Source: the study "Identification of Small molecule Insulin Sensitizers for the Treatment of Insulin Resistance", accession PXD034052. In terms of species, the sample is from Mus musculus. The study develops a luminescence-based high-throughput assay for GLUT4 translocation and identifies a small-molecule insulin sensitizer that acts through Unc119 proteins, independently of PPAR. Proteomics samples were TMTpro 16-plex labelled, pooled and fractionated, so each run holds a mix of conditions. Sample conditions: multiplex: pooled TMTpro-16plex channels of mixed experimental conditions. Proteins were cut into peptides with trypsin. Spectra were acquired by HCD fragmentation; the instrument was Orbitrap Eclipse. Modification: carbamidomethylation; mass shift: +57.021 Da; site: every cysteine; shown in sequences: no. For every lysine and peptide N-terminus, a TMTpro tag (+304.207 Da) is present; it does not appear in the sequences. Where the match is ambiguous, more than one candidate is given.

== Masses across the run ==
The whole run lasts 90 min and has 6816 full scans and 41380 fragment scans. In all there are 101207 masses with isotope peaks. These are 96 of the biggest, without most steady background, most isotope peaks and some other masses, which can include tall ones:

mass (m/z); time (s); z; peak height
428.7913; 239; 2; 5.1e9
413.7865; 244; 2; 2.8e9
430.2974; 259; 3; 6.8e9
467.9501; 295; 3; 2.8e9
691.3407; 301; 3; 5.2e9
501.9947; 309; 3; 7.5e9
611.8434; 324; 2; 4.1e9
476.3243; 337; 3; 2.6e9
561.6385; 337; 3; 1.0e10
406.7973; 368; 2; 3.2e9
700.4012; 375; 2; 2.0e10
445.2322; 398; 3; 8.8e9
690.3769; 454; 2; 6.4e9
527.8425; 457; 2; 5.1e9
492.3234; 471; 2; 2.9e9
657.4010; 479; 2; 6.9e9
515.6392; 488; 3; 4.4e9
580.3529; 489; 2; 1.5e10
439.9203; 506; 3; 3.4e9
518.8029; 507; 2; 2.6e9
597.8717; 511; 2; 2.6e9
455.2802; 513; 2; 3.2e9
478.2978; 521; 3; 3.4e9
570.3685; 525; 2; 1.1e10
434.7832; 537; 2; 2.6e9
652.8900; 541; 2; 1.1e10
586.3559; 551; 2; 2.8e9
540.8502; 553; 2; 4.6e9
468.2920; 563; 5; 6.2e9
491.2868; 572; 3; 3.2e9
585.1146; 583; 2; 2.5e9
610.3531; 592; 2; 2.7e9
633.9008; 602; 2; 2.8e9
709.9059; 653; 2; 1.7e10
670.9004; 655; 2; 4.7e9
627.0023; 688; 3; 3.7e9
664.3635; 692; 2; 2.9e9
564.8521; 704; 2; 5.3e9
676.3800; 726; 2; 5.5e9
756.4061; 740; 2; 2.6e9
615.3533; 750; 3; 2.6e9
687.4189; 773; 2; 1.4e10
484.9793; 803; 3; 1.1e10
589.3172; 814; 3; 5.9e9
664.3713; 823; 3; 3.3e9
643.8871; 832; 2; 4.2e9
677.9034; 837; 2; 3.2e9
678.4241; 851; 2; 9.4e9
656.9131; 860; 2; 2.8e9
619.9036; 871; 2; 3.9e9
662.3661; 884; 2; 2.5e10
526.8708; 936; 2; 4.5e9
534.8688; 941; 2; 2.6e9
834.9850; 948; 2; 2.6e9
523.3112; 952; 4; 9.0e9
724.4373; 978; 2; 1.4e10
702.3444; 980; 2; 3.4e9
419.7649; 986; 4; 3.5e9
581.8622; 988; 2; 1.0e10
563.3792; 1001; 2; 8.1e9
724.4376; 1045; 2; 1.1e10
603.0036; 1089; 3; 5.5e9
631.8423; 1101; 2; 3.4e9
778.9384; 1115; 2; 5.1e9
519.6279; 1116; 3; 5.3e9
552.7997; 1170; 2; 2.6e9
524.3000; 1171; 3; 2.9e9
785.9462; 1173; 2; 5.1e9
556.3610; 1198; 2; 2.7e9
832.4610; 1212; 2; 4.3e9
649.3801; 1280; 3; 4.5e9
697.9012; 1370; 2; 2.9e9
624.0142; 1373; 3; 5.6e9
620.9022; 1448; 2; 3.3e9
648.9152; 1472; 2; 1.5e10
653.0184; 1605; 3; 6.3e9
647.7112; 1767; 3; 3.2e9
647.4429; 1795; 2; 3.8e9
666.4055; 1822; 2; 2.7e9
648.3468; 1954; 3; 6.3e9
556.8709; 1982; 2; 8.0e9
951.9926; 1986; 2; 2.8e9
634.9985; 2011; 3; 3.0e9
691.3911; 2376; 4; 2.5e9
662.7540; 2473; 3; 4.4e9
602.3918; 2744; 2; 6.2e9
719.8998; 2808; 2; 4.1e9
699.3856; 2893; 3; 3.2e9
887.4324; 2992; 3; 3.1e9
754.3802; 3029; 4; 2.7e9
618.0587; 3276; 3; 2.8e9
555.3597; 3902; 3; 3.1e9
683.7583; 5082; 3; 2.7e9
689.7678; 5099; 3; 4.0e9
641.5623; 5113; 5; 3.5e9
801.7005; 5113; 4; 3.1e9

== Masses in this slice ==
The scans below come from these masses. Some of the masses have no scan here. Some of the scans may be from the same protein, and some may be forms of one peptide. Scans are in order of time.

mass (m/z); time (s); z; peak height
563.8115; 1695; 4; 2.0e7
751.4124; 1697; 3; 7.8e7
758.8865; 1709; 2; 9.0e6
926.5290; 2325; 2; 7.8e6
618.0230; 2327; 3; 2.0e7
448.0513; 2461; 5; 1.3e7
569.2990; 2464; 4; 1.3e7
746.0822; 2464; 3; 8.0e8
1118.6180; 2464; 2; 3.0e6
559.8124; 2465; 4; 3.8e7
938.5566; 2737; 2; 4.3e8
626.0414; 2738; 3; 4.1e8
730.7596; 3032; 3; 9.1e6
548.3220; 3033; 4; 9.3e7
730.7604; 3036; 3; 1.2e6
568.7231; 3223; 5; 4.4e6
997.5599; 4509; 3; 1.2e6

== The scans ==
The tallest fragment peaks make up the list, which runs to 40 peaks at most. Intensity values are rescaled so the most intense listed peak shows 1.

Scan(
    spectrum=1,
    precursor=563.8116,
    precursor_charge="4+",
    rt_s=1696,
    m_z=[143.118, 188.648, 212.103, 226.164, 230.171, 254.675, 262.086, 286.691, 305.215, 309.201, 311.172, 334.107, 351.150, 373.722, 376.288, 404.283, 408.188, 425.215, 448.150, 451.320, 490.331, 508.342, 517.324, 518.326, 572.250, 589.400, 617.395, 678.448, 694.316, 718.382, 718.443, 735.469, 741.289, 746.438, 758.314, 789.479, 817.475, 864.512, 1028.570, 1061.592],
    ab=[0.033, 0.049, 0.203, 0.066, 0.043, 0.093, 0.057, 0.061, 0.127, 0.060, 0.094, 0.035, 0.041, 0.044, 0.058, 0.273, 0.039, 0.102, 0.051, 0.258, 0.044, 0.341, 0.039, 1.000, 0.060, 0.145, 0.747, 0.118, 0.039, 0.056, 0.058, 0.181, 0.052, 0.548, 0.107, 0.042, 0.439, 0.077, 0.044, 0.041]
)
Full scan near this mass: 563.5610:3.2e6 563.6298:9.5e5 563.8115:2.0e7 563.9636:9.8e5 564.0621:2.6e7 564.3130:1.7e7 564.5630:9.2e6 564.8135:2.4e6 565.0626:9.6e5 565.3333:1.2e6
Explained peaks: PN internal = 212.103, y1^2 = 226.164, y2^2 = 254.675, NM(+15.99) internal = 262.086, cleaved tag = 305.215, PNV internal = 311.172, M(+15.99)EG internal = 334.107, a1 = 376.288, b1 = 404.283, PNVN internal = 425.215, NM(+15.99)EG internal = 448.150, y1 = 451.320, a2 = 490.331, y2 = 508.342, b2 = 518.326, PNVNM(+15.99) internal = 572.250, a3 = 589.400, b3 = 617.395, y4 = 678.448, y11^2 = 718.382, y5-17 = 718.443, y5 = 735.469, b4 = 746.438, a5 = 789.479, b5 = 817.475, y6 = 864.512, b7 = 1028.570, y8-64 = 1061.592
Assignment: VNVEAPNVNM(+15.99)EGLGGK (99%)
Protein: AHNAK nucleoprotein (Ahnak, E9Q616)

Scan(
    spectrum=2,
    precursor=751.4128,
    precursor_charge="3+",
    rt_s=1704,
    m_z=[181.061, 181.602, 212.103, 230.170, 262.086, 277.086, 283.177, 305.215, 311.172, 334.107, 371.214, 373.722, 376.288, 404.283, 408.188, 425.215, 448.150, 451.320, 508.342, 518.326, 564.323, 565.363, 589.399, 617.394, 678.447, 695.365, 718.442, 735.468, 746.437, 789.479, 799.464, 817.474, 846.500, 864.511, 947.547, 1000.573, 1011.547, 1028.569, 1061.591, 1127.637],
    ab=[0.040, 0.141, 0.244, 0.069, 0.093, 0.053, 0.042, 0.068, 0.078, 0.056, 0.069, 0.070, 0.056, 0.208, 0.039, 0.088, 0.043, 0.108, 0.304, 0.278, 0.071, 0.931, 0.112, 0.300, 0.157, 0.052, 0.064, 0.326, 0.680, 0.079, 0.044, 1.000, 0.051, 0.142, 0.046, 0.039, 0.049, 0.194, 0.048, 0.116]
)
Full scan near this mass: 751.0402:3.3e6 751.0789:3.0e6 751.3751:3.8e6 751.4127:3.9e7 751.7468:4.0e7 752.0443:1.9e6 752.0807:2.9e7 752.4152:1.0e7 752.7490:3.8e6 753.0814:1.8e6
Same neutral mass as scan 1, in a different charge state and at about the same time. The peaks in common include scan 1's b4, b5, b7, y1, y2, y4, y5 and y6.
Explained peaks: PN internal = 212.103, NM(+15.99) internal = 262.086, M(+15.99)E internal = 277.086, cleaved tag = 305.215, PNV internal = 311.172, M(+15.99)EG internal = 334.107, a1 = 376.288, b1 = 404.283, PNVN internal = 425.215, NM(+15.99)EG internal = 448.150, y1 = 451.320, y2 = 508.342, b2 = 518.326, y3 = 565.363, a3 = 589.399, b3 = 617.394, y4 = 678.447, y5-17 = 718.442, y5 = 735.468, b4 = 746.437, a5 = 789.479, b5-18 = 799.464, b5 = 817.474, y6-18 = 846.500, y6 = 864.511, y7-64 = 947.547, a7 = 1000.573, y7 = 1011.547, b7 = 1028.569, y8-64 = 1061.591, b8 = 1127.637
Assignment: VNVEAPNVNM(+15.99)EGLGGK (99%)
Protein: AHNAK nucleoprotein (Ahnak, E9Q616)

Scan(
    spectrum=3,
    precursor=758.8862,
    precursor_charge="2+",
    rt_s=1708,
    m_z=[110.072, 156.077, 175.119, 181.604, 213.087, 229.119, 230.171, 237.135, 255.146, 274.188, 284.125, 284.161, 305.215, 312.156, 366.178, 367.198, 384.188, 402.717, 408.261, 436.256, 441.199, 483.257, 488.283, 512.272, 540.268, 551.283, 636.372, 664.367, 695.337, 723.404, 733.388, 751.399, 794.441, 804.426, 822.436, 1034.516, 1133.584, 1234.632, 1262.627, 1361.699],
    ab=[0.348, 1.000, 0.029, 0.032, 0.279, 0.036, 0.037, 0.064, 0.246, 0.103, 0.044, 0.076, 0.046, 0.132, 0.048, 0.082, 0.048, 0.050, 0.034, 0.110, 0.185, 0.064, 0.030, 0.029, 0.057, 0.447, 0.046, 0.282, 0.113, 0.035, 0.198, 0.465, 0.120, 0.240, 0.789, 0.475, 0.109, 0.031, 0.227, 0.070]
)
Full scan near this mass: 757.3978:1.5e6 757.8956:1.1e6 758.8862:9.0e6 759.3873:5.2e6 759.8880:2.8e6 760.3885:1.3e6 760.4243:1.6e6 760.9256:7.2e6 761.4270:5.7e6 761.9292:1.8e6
Explained peaks: immonium H = 110.072, y1 = 156.077, PD internal = 213.087, DI internal = 229.119, y2-18 = 237.135, y2 = 255.146, APD internal = 284.125, cleaved tag = 305.215, PDV internal = 312.156, y3-18 = 366.178, y3 = 384.188, a1 = 408.261, b1 = 436.256, PDVE internal = 441.199, y4 = 483.257, PDVEV internal = 540.268, b2 = 551.283, a3 = 636.372, b3 = 664.367, y6 = 695.337, a4 = 723.404, b4-18 = 733.388, b4 = 751.399, a5 = 794.441, b5-18 = 804.426, b5 = 822.436, b7 = 1034.516, b8 = 1133.584, a9 = 1234.632, b9 = 1262.627, b10 = 1361.699
Assignment: MDISAPDVEVH (99%)
Protein: AHNAK nucleoprotein (Ahnak, E9Q616)

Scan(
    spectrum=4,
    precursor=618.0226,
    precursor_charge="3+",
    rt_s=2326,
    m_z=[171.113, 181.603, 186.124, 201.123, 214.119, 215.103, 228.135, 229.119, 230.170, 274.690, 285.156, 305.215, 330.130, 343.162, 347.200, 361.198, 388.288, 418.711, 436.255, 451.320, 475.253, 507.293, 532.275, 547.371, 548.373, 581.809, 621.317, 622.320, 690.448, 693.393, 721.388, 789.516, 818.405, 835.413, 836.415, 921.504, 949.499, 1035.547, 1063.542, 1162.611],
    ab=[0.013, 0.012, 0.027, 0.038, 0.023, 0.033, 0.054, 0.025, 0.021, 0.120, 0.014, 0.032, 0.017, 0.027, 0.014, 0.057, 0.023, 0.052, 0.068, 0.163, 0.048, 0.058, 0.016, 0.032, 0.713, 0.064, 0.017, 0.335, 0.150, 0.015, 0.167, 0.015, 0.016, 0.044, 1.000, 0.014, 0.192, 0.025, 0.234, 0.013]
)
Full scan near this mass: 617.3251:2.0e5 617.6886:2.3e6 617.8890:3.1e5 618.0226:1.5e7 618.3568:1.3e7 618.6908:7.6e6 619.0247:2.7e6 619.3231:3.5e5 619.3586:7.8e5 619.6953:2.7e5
Explained peaks: VA internal = 171.113, NV-28 internal = 186.124, DL-28 internal = 201.123, NV internal = 214.119, DV internal = 215.103, LN internal = 228.135, DL internal = 229.119, y2^2 = 274.690, NVA internal = 285.156, cleaved tag = 305.215, DVD internal = 330.130, DLN internal = 343.162, b1 = 436.255, y1 = 451.320, b2 = 507.293, y2 = 548.373, b3 = 622.320, y4 = 690.448, a4 = 693.393, b4 = 721.388, y5 = 789.516, b5-18 = 818.405, b5 = 836.415, a6 = 921.504, b6 = 949.499, a7 = 1035.547, b7 = 1063.542, b8 = 1162.611
Assignment: MADVDLNVAAPK (99%)
Protein: AHNAK nucleoprotein (Ahnak, E9Q616)

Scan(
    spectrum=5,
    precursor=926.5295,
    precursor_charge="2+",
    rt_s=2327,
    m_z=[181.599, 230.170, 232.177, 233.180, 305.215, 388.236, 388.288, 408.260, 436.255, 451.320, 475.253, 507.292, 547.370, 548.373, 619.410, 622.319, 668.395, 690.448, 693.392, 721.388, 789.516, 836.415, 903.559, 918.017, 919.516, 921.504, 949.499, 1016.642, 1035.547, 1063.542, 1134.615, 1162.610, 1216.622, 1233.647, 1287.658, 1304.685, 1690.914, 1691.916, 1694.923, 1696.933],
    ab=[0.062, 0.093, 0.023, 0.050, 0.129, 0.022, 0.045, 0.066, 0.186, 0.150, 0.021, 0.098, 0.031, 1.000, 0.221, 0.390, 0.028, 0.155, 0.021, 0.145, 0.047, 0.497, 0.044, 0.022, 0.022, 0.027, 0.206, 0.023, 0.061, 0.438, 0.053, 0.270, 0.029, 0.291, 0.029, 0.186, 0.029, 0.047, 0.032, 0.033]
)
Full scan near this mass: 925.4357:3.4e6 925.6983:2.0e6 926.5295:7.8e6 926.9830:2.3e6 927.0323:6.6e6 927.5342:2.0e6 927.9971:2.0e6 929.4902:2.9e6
Same neutral mass as scan 4, at another charge and at about the same time. Recurring here: that scan's b5, b6, b7, b8, y1, y2, y4 and y5.
Explained peaks: cleaved tag = 305.215, a1 = 408.260, b1 = 436.255, y1 = 451.320, b2 = 507.292, y2 = 548.373, y3 = 619.410, b3 = 622.319, y4 = 690.448, a4 = 693.392, b4 = 721.388, y5 = 789.516, b5 = 836.415, y6 = 903.559, precursor-17^2 = 918.017, a6 = 921.504, b6 = 949.499, y7 = 1016.642, a7 = 1035.547, b7 = 1063.542, a8 = 1134.615, b8 = 1162.610, b9-17 = 1216.622, b9 = 1233.647, b10-17 = 1287.658, b10 = 1304.685
Assignment: MADVDLNVAAPK (99%)
Protein: AHNAK nucleoprotein (Ahnak, E9Q616)

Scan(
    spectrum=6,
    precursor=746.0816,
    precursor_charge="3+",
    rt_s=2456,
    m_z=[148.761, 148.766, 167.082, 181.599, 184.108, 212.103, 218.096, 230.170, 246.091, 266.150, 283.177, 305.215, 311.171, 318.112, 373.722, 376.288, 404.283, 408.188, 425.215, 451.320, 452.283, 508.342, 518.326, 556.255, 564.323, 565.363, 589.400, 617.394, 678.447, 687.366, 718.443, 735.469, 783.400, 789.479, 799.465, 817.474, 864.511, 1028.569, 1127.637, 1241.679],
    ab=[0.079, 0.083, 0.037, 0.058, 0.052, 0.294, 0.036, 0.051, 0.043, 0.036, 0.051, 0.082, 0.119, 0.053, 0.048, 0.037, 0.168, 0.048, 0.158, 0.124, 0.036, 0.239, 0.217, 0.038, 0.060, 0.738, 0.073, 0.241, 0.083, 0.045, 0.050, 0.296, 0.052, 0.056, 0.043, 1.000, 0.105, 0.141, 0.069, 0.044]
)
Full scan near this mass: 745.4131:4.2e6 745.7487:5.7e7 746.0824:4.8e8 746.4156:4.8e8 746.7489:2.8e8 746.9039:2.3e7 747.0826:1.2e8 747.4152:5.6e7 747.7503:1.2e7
Relative to scan 2, this peptide measures about 15.99 Da lighter. The peaks in common include that scan's b7, b8, y1, y2, y3, y4, y5 and y6.
Explained peaks: PN-28 internal = 184.108, PN internal = 212.103, NM-28 internal = 218.096, NM internal = 246.091, cleaved tag = 305.215, PNV internal = 311.171, MEG internal = 318.112, a1 = 376.288, b1 = 404.283, PNVN internal = 425.215, y1 = 451.320, y2 = 508.342, b2 = 518.326, PNVNM internal = 556.255, y3 = 565.363, a3 = 589.400, b3 = 617.394, y4 = 678.447, y5-17 = 718.443, y5 = 735.469, a5 = 789.479, b5-18 = 799.465, b5 = 817.474, y6 = 864.511, b7 = 1028.569, b8 = 1127.637, b9 = 1241.679
Assignment: VNVEAPNVNMEGLGGK (99%)
Protein: AHNAK nucleoprotein (Ahnak, E9Q616)

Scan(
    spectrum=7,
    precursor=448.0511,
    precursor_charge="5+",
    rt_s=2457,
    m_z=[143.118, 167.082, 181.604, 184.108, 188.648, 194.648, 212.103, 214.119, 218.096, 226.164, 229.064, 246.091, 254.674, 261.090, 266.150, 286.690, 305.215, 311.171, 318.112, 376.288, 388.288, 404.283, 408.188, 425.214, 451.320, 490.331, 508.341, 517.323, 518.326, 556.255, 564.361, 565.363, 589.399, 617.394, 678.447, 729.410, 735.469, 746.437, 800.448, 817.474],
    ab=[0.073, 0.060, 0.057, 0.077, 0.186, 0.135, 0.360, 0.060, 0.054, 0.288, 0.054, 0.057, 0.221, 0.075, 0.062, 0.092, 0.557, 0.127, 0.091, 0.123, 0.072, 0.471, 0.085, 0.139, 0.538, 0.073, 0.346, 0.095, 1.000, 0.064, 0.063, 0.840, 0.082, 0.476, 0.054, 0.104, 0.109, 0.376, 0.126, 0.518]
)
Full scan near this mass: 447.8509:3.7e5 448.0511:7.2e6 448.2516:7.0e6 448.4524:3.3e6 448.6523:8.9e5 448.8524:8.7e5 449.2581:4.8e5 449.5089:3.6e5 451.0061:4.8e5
The same neutral mass as scan 6, at another charge and at about the same time. Recurring here: scan 6's b2, b3, b5, y1, y2, y3, y4 and y5.
Explained peaks: PN-28 internal = 184.108, PN internal = 212.103, NV internal = 214.119, NM-28 internal = 218.096, y1^2 = 226.164, NM internal = 246.091, y2^2 = 254.674, ME internal = 261.090, cleaved tag = 305.215, PNV internal = 311.171, MEG internal = 318.112, a1 = 376.288, b1 = 404.283, PNVN internal = 425.214, y1 = 451.320, a2 = 490.331, y2 = 508.341, b2 = 518.326, PNVNM internal = 556.255, y3 = 565.363, a3 = 589.399, b3 = 617.394, y4 = 678.447, b4-17 = 729.410, y5 = 735.469, b4 = 746.437, b5-17 = 800.448, b5 = 817.474
Assignment: VNVEAPNVNMEGLGGK (99%)
Protein: AHNAK nucleoprotein (Ahnak, E9Q616)

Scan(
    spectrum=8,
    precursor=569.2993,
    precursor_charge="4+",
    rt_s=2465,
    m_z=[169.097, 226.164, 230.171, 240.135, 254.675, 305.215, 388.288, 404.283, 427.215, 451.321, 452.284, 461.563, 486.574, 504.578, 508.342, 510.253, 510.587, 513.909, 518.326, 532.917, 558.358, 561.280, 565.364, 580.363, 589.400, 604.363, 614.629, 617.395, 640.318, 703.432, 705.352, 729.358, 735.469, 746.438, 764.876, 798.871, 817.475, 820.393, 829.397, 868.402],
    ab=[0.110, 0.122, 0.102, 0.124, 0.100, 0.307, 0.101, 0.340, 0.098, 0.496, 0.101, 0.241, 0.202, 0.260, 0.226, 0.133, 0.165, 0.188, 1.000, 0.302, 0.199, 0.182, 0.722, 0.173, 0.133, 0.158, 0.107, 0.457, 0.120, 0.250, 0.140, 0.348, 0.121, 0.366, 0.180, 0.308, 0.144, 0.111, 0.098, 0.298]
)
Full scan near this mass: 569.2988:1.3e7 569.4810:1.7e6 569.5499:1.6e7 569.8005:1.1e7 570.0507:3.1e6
Compared with scan 6, the neutral mass is about 37.95 Da heavier. Recurring here: scan 6's b1, b2, b3, b5, y1, y2, y3 and y5.
Explained peaks: AP internal = 169.097, y1^2 = 226.164, y2^2 = 254.675, cleaved tag = 305.215, b1 = 404.283, y1 = 451.321, y2 = 508.342, b2 = 518.326, y3 = 565.364, a3 = 589.400, b3 = 617.395, y11^2 = 729.358, y5 = 735.469, b4 = 746.438, y12^2 = 764.876, b5 = 817.475, y13-18^2 = 820.393, y13^2 = 829.397
Assignment: VNVEAPNVNMEGLGGK and a calcium ion in place of two protons (+37.947 Da), position not fixed by the fragments (90%)
Protein: AHNAK nucleoprotein (Ahnak, E9Q616)

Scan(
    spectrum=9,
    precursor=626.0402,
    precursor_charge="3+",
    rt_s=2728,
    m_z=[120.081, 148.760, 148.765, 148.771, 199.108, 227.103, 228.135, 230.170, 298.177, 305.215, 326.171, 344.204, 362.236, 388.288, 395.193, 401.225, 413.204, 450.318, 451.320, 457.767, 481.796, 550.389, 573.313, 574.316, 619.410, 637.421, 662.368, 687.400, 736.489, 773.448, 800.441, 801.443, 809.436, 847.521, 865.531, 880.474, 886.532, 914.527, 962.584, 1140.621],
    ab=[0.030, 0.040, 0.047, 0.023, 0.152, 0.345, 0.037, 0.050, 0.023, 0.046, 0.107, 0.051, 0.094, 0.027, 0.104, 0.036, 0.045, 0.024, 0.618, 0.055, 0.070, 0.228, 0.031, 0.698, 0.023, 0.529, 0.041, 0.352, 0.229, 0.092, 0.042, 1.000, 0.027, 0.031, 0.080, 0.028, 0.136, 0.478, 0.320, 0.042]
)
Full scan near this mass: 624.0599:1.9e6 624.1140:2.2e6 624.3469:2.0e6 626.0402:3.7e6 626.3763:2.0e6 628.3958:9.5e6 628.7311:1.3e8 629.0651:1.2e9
Explained peaks: PE-28 internal = 199.108, PE internal = 227.103, IN internal = 228.135, cleaved tag = 305.215, PDI internal = 326.171, b1 = 362.236, PEVS internal = 413.204, y1 = 451.320, y6^2 = 481.796, y2 = 550.389, b3 = 574.316, y3-18 = 619.410, y3 = 637.421, b4 = 687.400, y4 = 736.489, a5 = 773.448, b5 = 801.443, y5-18 = 847.521, y5 = 865.531, a6 = 886.532, b6 = 914.527, y6 = 962.584, b8 = 1140.621
Assignment: GPDINLPEVSVK (99%)
Protein: AHNAK nucleoprotein (Ahnak, E9Q616)

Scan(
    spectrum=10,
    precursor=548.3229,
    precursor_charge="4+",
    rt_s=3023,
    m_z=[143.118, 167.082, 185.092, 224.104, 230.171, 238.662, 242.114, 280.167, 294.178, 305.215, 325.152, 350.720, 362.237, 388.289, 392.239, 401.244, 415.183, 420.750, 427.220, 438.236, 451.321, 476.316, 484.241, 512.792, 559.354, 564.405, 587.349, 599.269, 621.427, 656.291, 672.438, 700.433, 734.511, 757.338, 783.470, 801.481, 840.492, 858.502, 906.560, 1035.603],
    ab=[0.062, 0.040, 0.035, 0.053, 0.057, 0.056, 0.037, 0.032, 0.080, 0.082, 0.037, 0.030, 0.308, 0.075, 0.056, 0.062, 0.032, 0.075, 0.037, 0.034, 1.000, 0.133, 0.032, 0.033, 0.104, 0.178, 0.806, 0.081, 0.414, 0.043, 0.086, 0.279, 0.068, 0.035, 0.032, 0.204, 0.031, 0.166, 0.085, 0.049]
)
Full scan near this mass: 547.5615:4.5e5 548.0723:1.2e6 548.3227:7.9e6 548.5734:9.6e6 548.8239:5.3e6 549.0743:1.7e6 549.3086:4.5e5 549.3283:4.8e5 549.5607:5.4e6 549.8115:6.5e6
Explained peaks: PS-18 internal = 167.082, PS internal = 185.092, GPS-18 internal = 224.104, GPS internal = 242.114, cleaved tag = 305.215, b1 = 362.237, LEGD internal = 415.183, PSLE internal = 427.220, y1 = 451.321, PSLEG internal = 484.241, a3 = 559.354, y2 = 564.405, b3 = 587.349, PSLEGD internal = 599.269, y3 = 621.427, a4 = 672.438, b4 = 700.433, y4 = 734.511, b5-18 = 783.470, b5 = 801.481, b6-18 = 840.492, b6 = 858.502, y6 = 906.560, y7 = 1035.603
Assignment: GPQITGPSLEGDLGLK (99%)
Protein: AHNAK nucleoprotein (Ahnak, E9Q616)

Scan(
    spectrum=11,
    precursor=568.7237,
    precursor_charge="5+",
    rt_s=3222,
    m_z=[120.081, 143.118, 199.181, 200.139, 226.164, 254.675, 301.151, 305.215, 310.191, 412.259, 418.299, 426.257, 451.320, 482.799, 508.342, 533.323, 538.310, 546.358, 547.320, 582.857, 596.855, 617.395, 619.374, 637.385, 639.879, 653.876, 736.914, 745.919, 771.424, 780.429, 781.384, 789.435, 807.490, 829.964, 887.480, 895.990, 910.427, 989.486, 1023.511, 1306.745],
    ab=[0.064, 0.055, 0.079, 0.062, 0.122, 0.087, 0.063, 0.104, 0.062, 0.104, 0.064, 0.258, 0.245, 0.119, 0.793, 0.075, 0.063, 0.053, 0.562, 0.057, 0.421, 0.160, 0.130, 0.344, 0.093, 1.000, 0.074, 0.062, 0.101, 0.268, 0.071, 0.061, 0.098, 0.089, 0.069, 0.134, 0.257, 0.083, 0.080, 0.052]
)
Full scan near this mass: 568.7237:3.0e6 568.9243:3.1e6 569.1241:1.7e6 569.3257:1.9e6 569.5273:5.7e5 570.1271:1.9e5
Explained peaks: y1^2 = 226.164, y2^2 = 254.675, SVN internal = 301.151, cleaved tag = 305.215, y3-18^2 = 310.191, b1 = 418.299, b5^2 = 426.257, y1 = 451.320, b6^2 = 482.799, y2 = 508.342, b7-18^2 = 538.310, b2 = 546.358, b7^2 = 547.320, b8^2 = 596.855, b3 = 617.395, y3-18 = 619.374, y3 = 637.385, b9^2 = 653.876, b11-18^2 = 736.914, b11^2 = 745.919, b12-18^2 = 780.429, b12^2 = 789.435, y5 = 807.490, b13-18^2 = 829.964, b14-17^2 = 887.480, b14^2 = 895.990, b9 = 1306.745
Assignment: IQAPHLEVNPSSVNIEGLEGK (99%)
Protein: AHNAK nucleoprotein (Ahnak, E9Q616)

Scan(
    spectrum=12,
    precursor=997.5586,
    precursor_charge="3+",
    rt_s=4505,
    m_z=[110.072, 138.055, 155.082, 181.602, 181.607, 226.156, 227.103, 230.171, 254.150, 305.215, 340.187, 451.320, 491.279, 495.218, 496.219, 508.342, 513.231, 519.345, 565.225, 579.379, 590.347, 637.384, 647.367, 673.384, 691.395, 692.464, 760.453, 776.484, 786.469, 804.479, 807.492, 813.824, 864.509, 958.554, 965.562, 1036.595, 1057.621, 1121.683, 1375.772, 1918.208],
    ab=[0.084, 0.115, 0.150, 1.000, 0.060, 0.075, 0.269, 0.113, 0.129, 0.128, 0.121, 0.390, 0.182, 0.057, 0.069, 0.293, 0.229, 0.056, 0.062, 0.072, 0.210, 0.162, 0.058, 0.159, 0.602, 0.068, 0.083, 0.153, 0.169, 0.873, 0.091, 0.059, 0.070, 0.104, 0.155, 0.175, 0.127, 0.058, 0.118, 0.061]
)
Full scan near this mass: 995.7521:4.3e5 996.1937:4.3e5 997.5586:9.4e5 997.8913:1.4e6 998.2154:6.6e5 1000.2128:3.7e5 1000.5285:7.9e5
Explained peaks: PG internal = 155.082, PE internal = 227.103, PGV internal = 254.150, cleaved tag = 305.215, LPE internal = 340.187, y1 = 451.320, b2 = 491.279, y2 = 508.342, PGVSGD internal = 513.231, b3 = 590.347, y3 = 637.384, b4-18 = 673.384, b4 = 691.395, a5 = 776.484, b5-18 = 786.469, b5 = 804.479, y5 = 807.492, y6 = 864.509, b7 = 958.554, y7 = 965.562, y8 = 1036.595, b8 = 1057.621, y11 = 1375.772
Assignment: GEVTLPGVSGDVSLPEIATGGLEGK (99%)
Protein: AHNAK nucleoprotein (Ahnak, E9Q616)

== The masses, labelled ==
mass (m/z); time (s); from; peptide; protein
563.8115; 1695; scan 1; VNVEAPNVNM(+15.99)EGLGGK; Ahnak
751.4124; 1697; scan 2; VNVEAPNVNM(+15.99)EGLGGK; Ahnak
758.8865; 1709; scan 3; MDISAPDVEVH; Ahnak
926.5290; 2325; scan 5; MADVDLNVAAPK; Ahnak
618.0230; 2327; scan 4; MADVDLNVAAPK; Ahnak
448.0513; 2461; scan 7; VNVEAPNVNMEGLGGK; Ahnak
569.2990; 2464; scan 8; VNVEAPNVNMEGLGGK, carrying a calcium ion in place of two protons (+37.947 Da) at an undetermined site; Ahnak
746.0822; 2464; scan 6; VNVEAPNVNMEGLGGK; Ahnak
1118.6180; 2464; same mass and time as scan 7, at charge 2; VNVEAPNVNMEGLGGK; Ahnak
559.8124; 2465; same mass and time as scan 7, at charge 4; VNVEAPNVNMEGLGGK; Ahnak
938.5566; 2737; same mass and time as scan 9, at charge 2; GPDINLPEVSVK; Ahnak
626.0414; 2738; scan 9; GPDINLPEVSVK; Ahnak
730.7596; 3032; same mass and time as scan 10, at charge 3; GPQITGPSLEGDLGLK; Ahnak
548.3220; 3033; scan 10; GPQITGPSLEGDLGLK; Ahnak
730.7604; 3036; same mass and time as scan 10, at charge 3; GPQITGPSLEGDLGLK; Ahnak
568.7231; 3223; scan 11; IQAPHLEVNPSSVNIEGLEGK; Ahnak
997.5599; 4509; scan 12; GEVTLPGVSGDVSLPEIATGGLEGK; Ahnak

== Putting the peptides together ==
- Scans 1, 2, 3, 4, 5, 6, 7, 8, 9, 10, 11 and 12: 7 peptides of AHNAK nucleoprotein (Ahnak, E9Q616). These scans cover residues 355-375, 378-393, 464-488, 577-588, 616-626, 665-680 and 683-694 of its 5656 residues.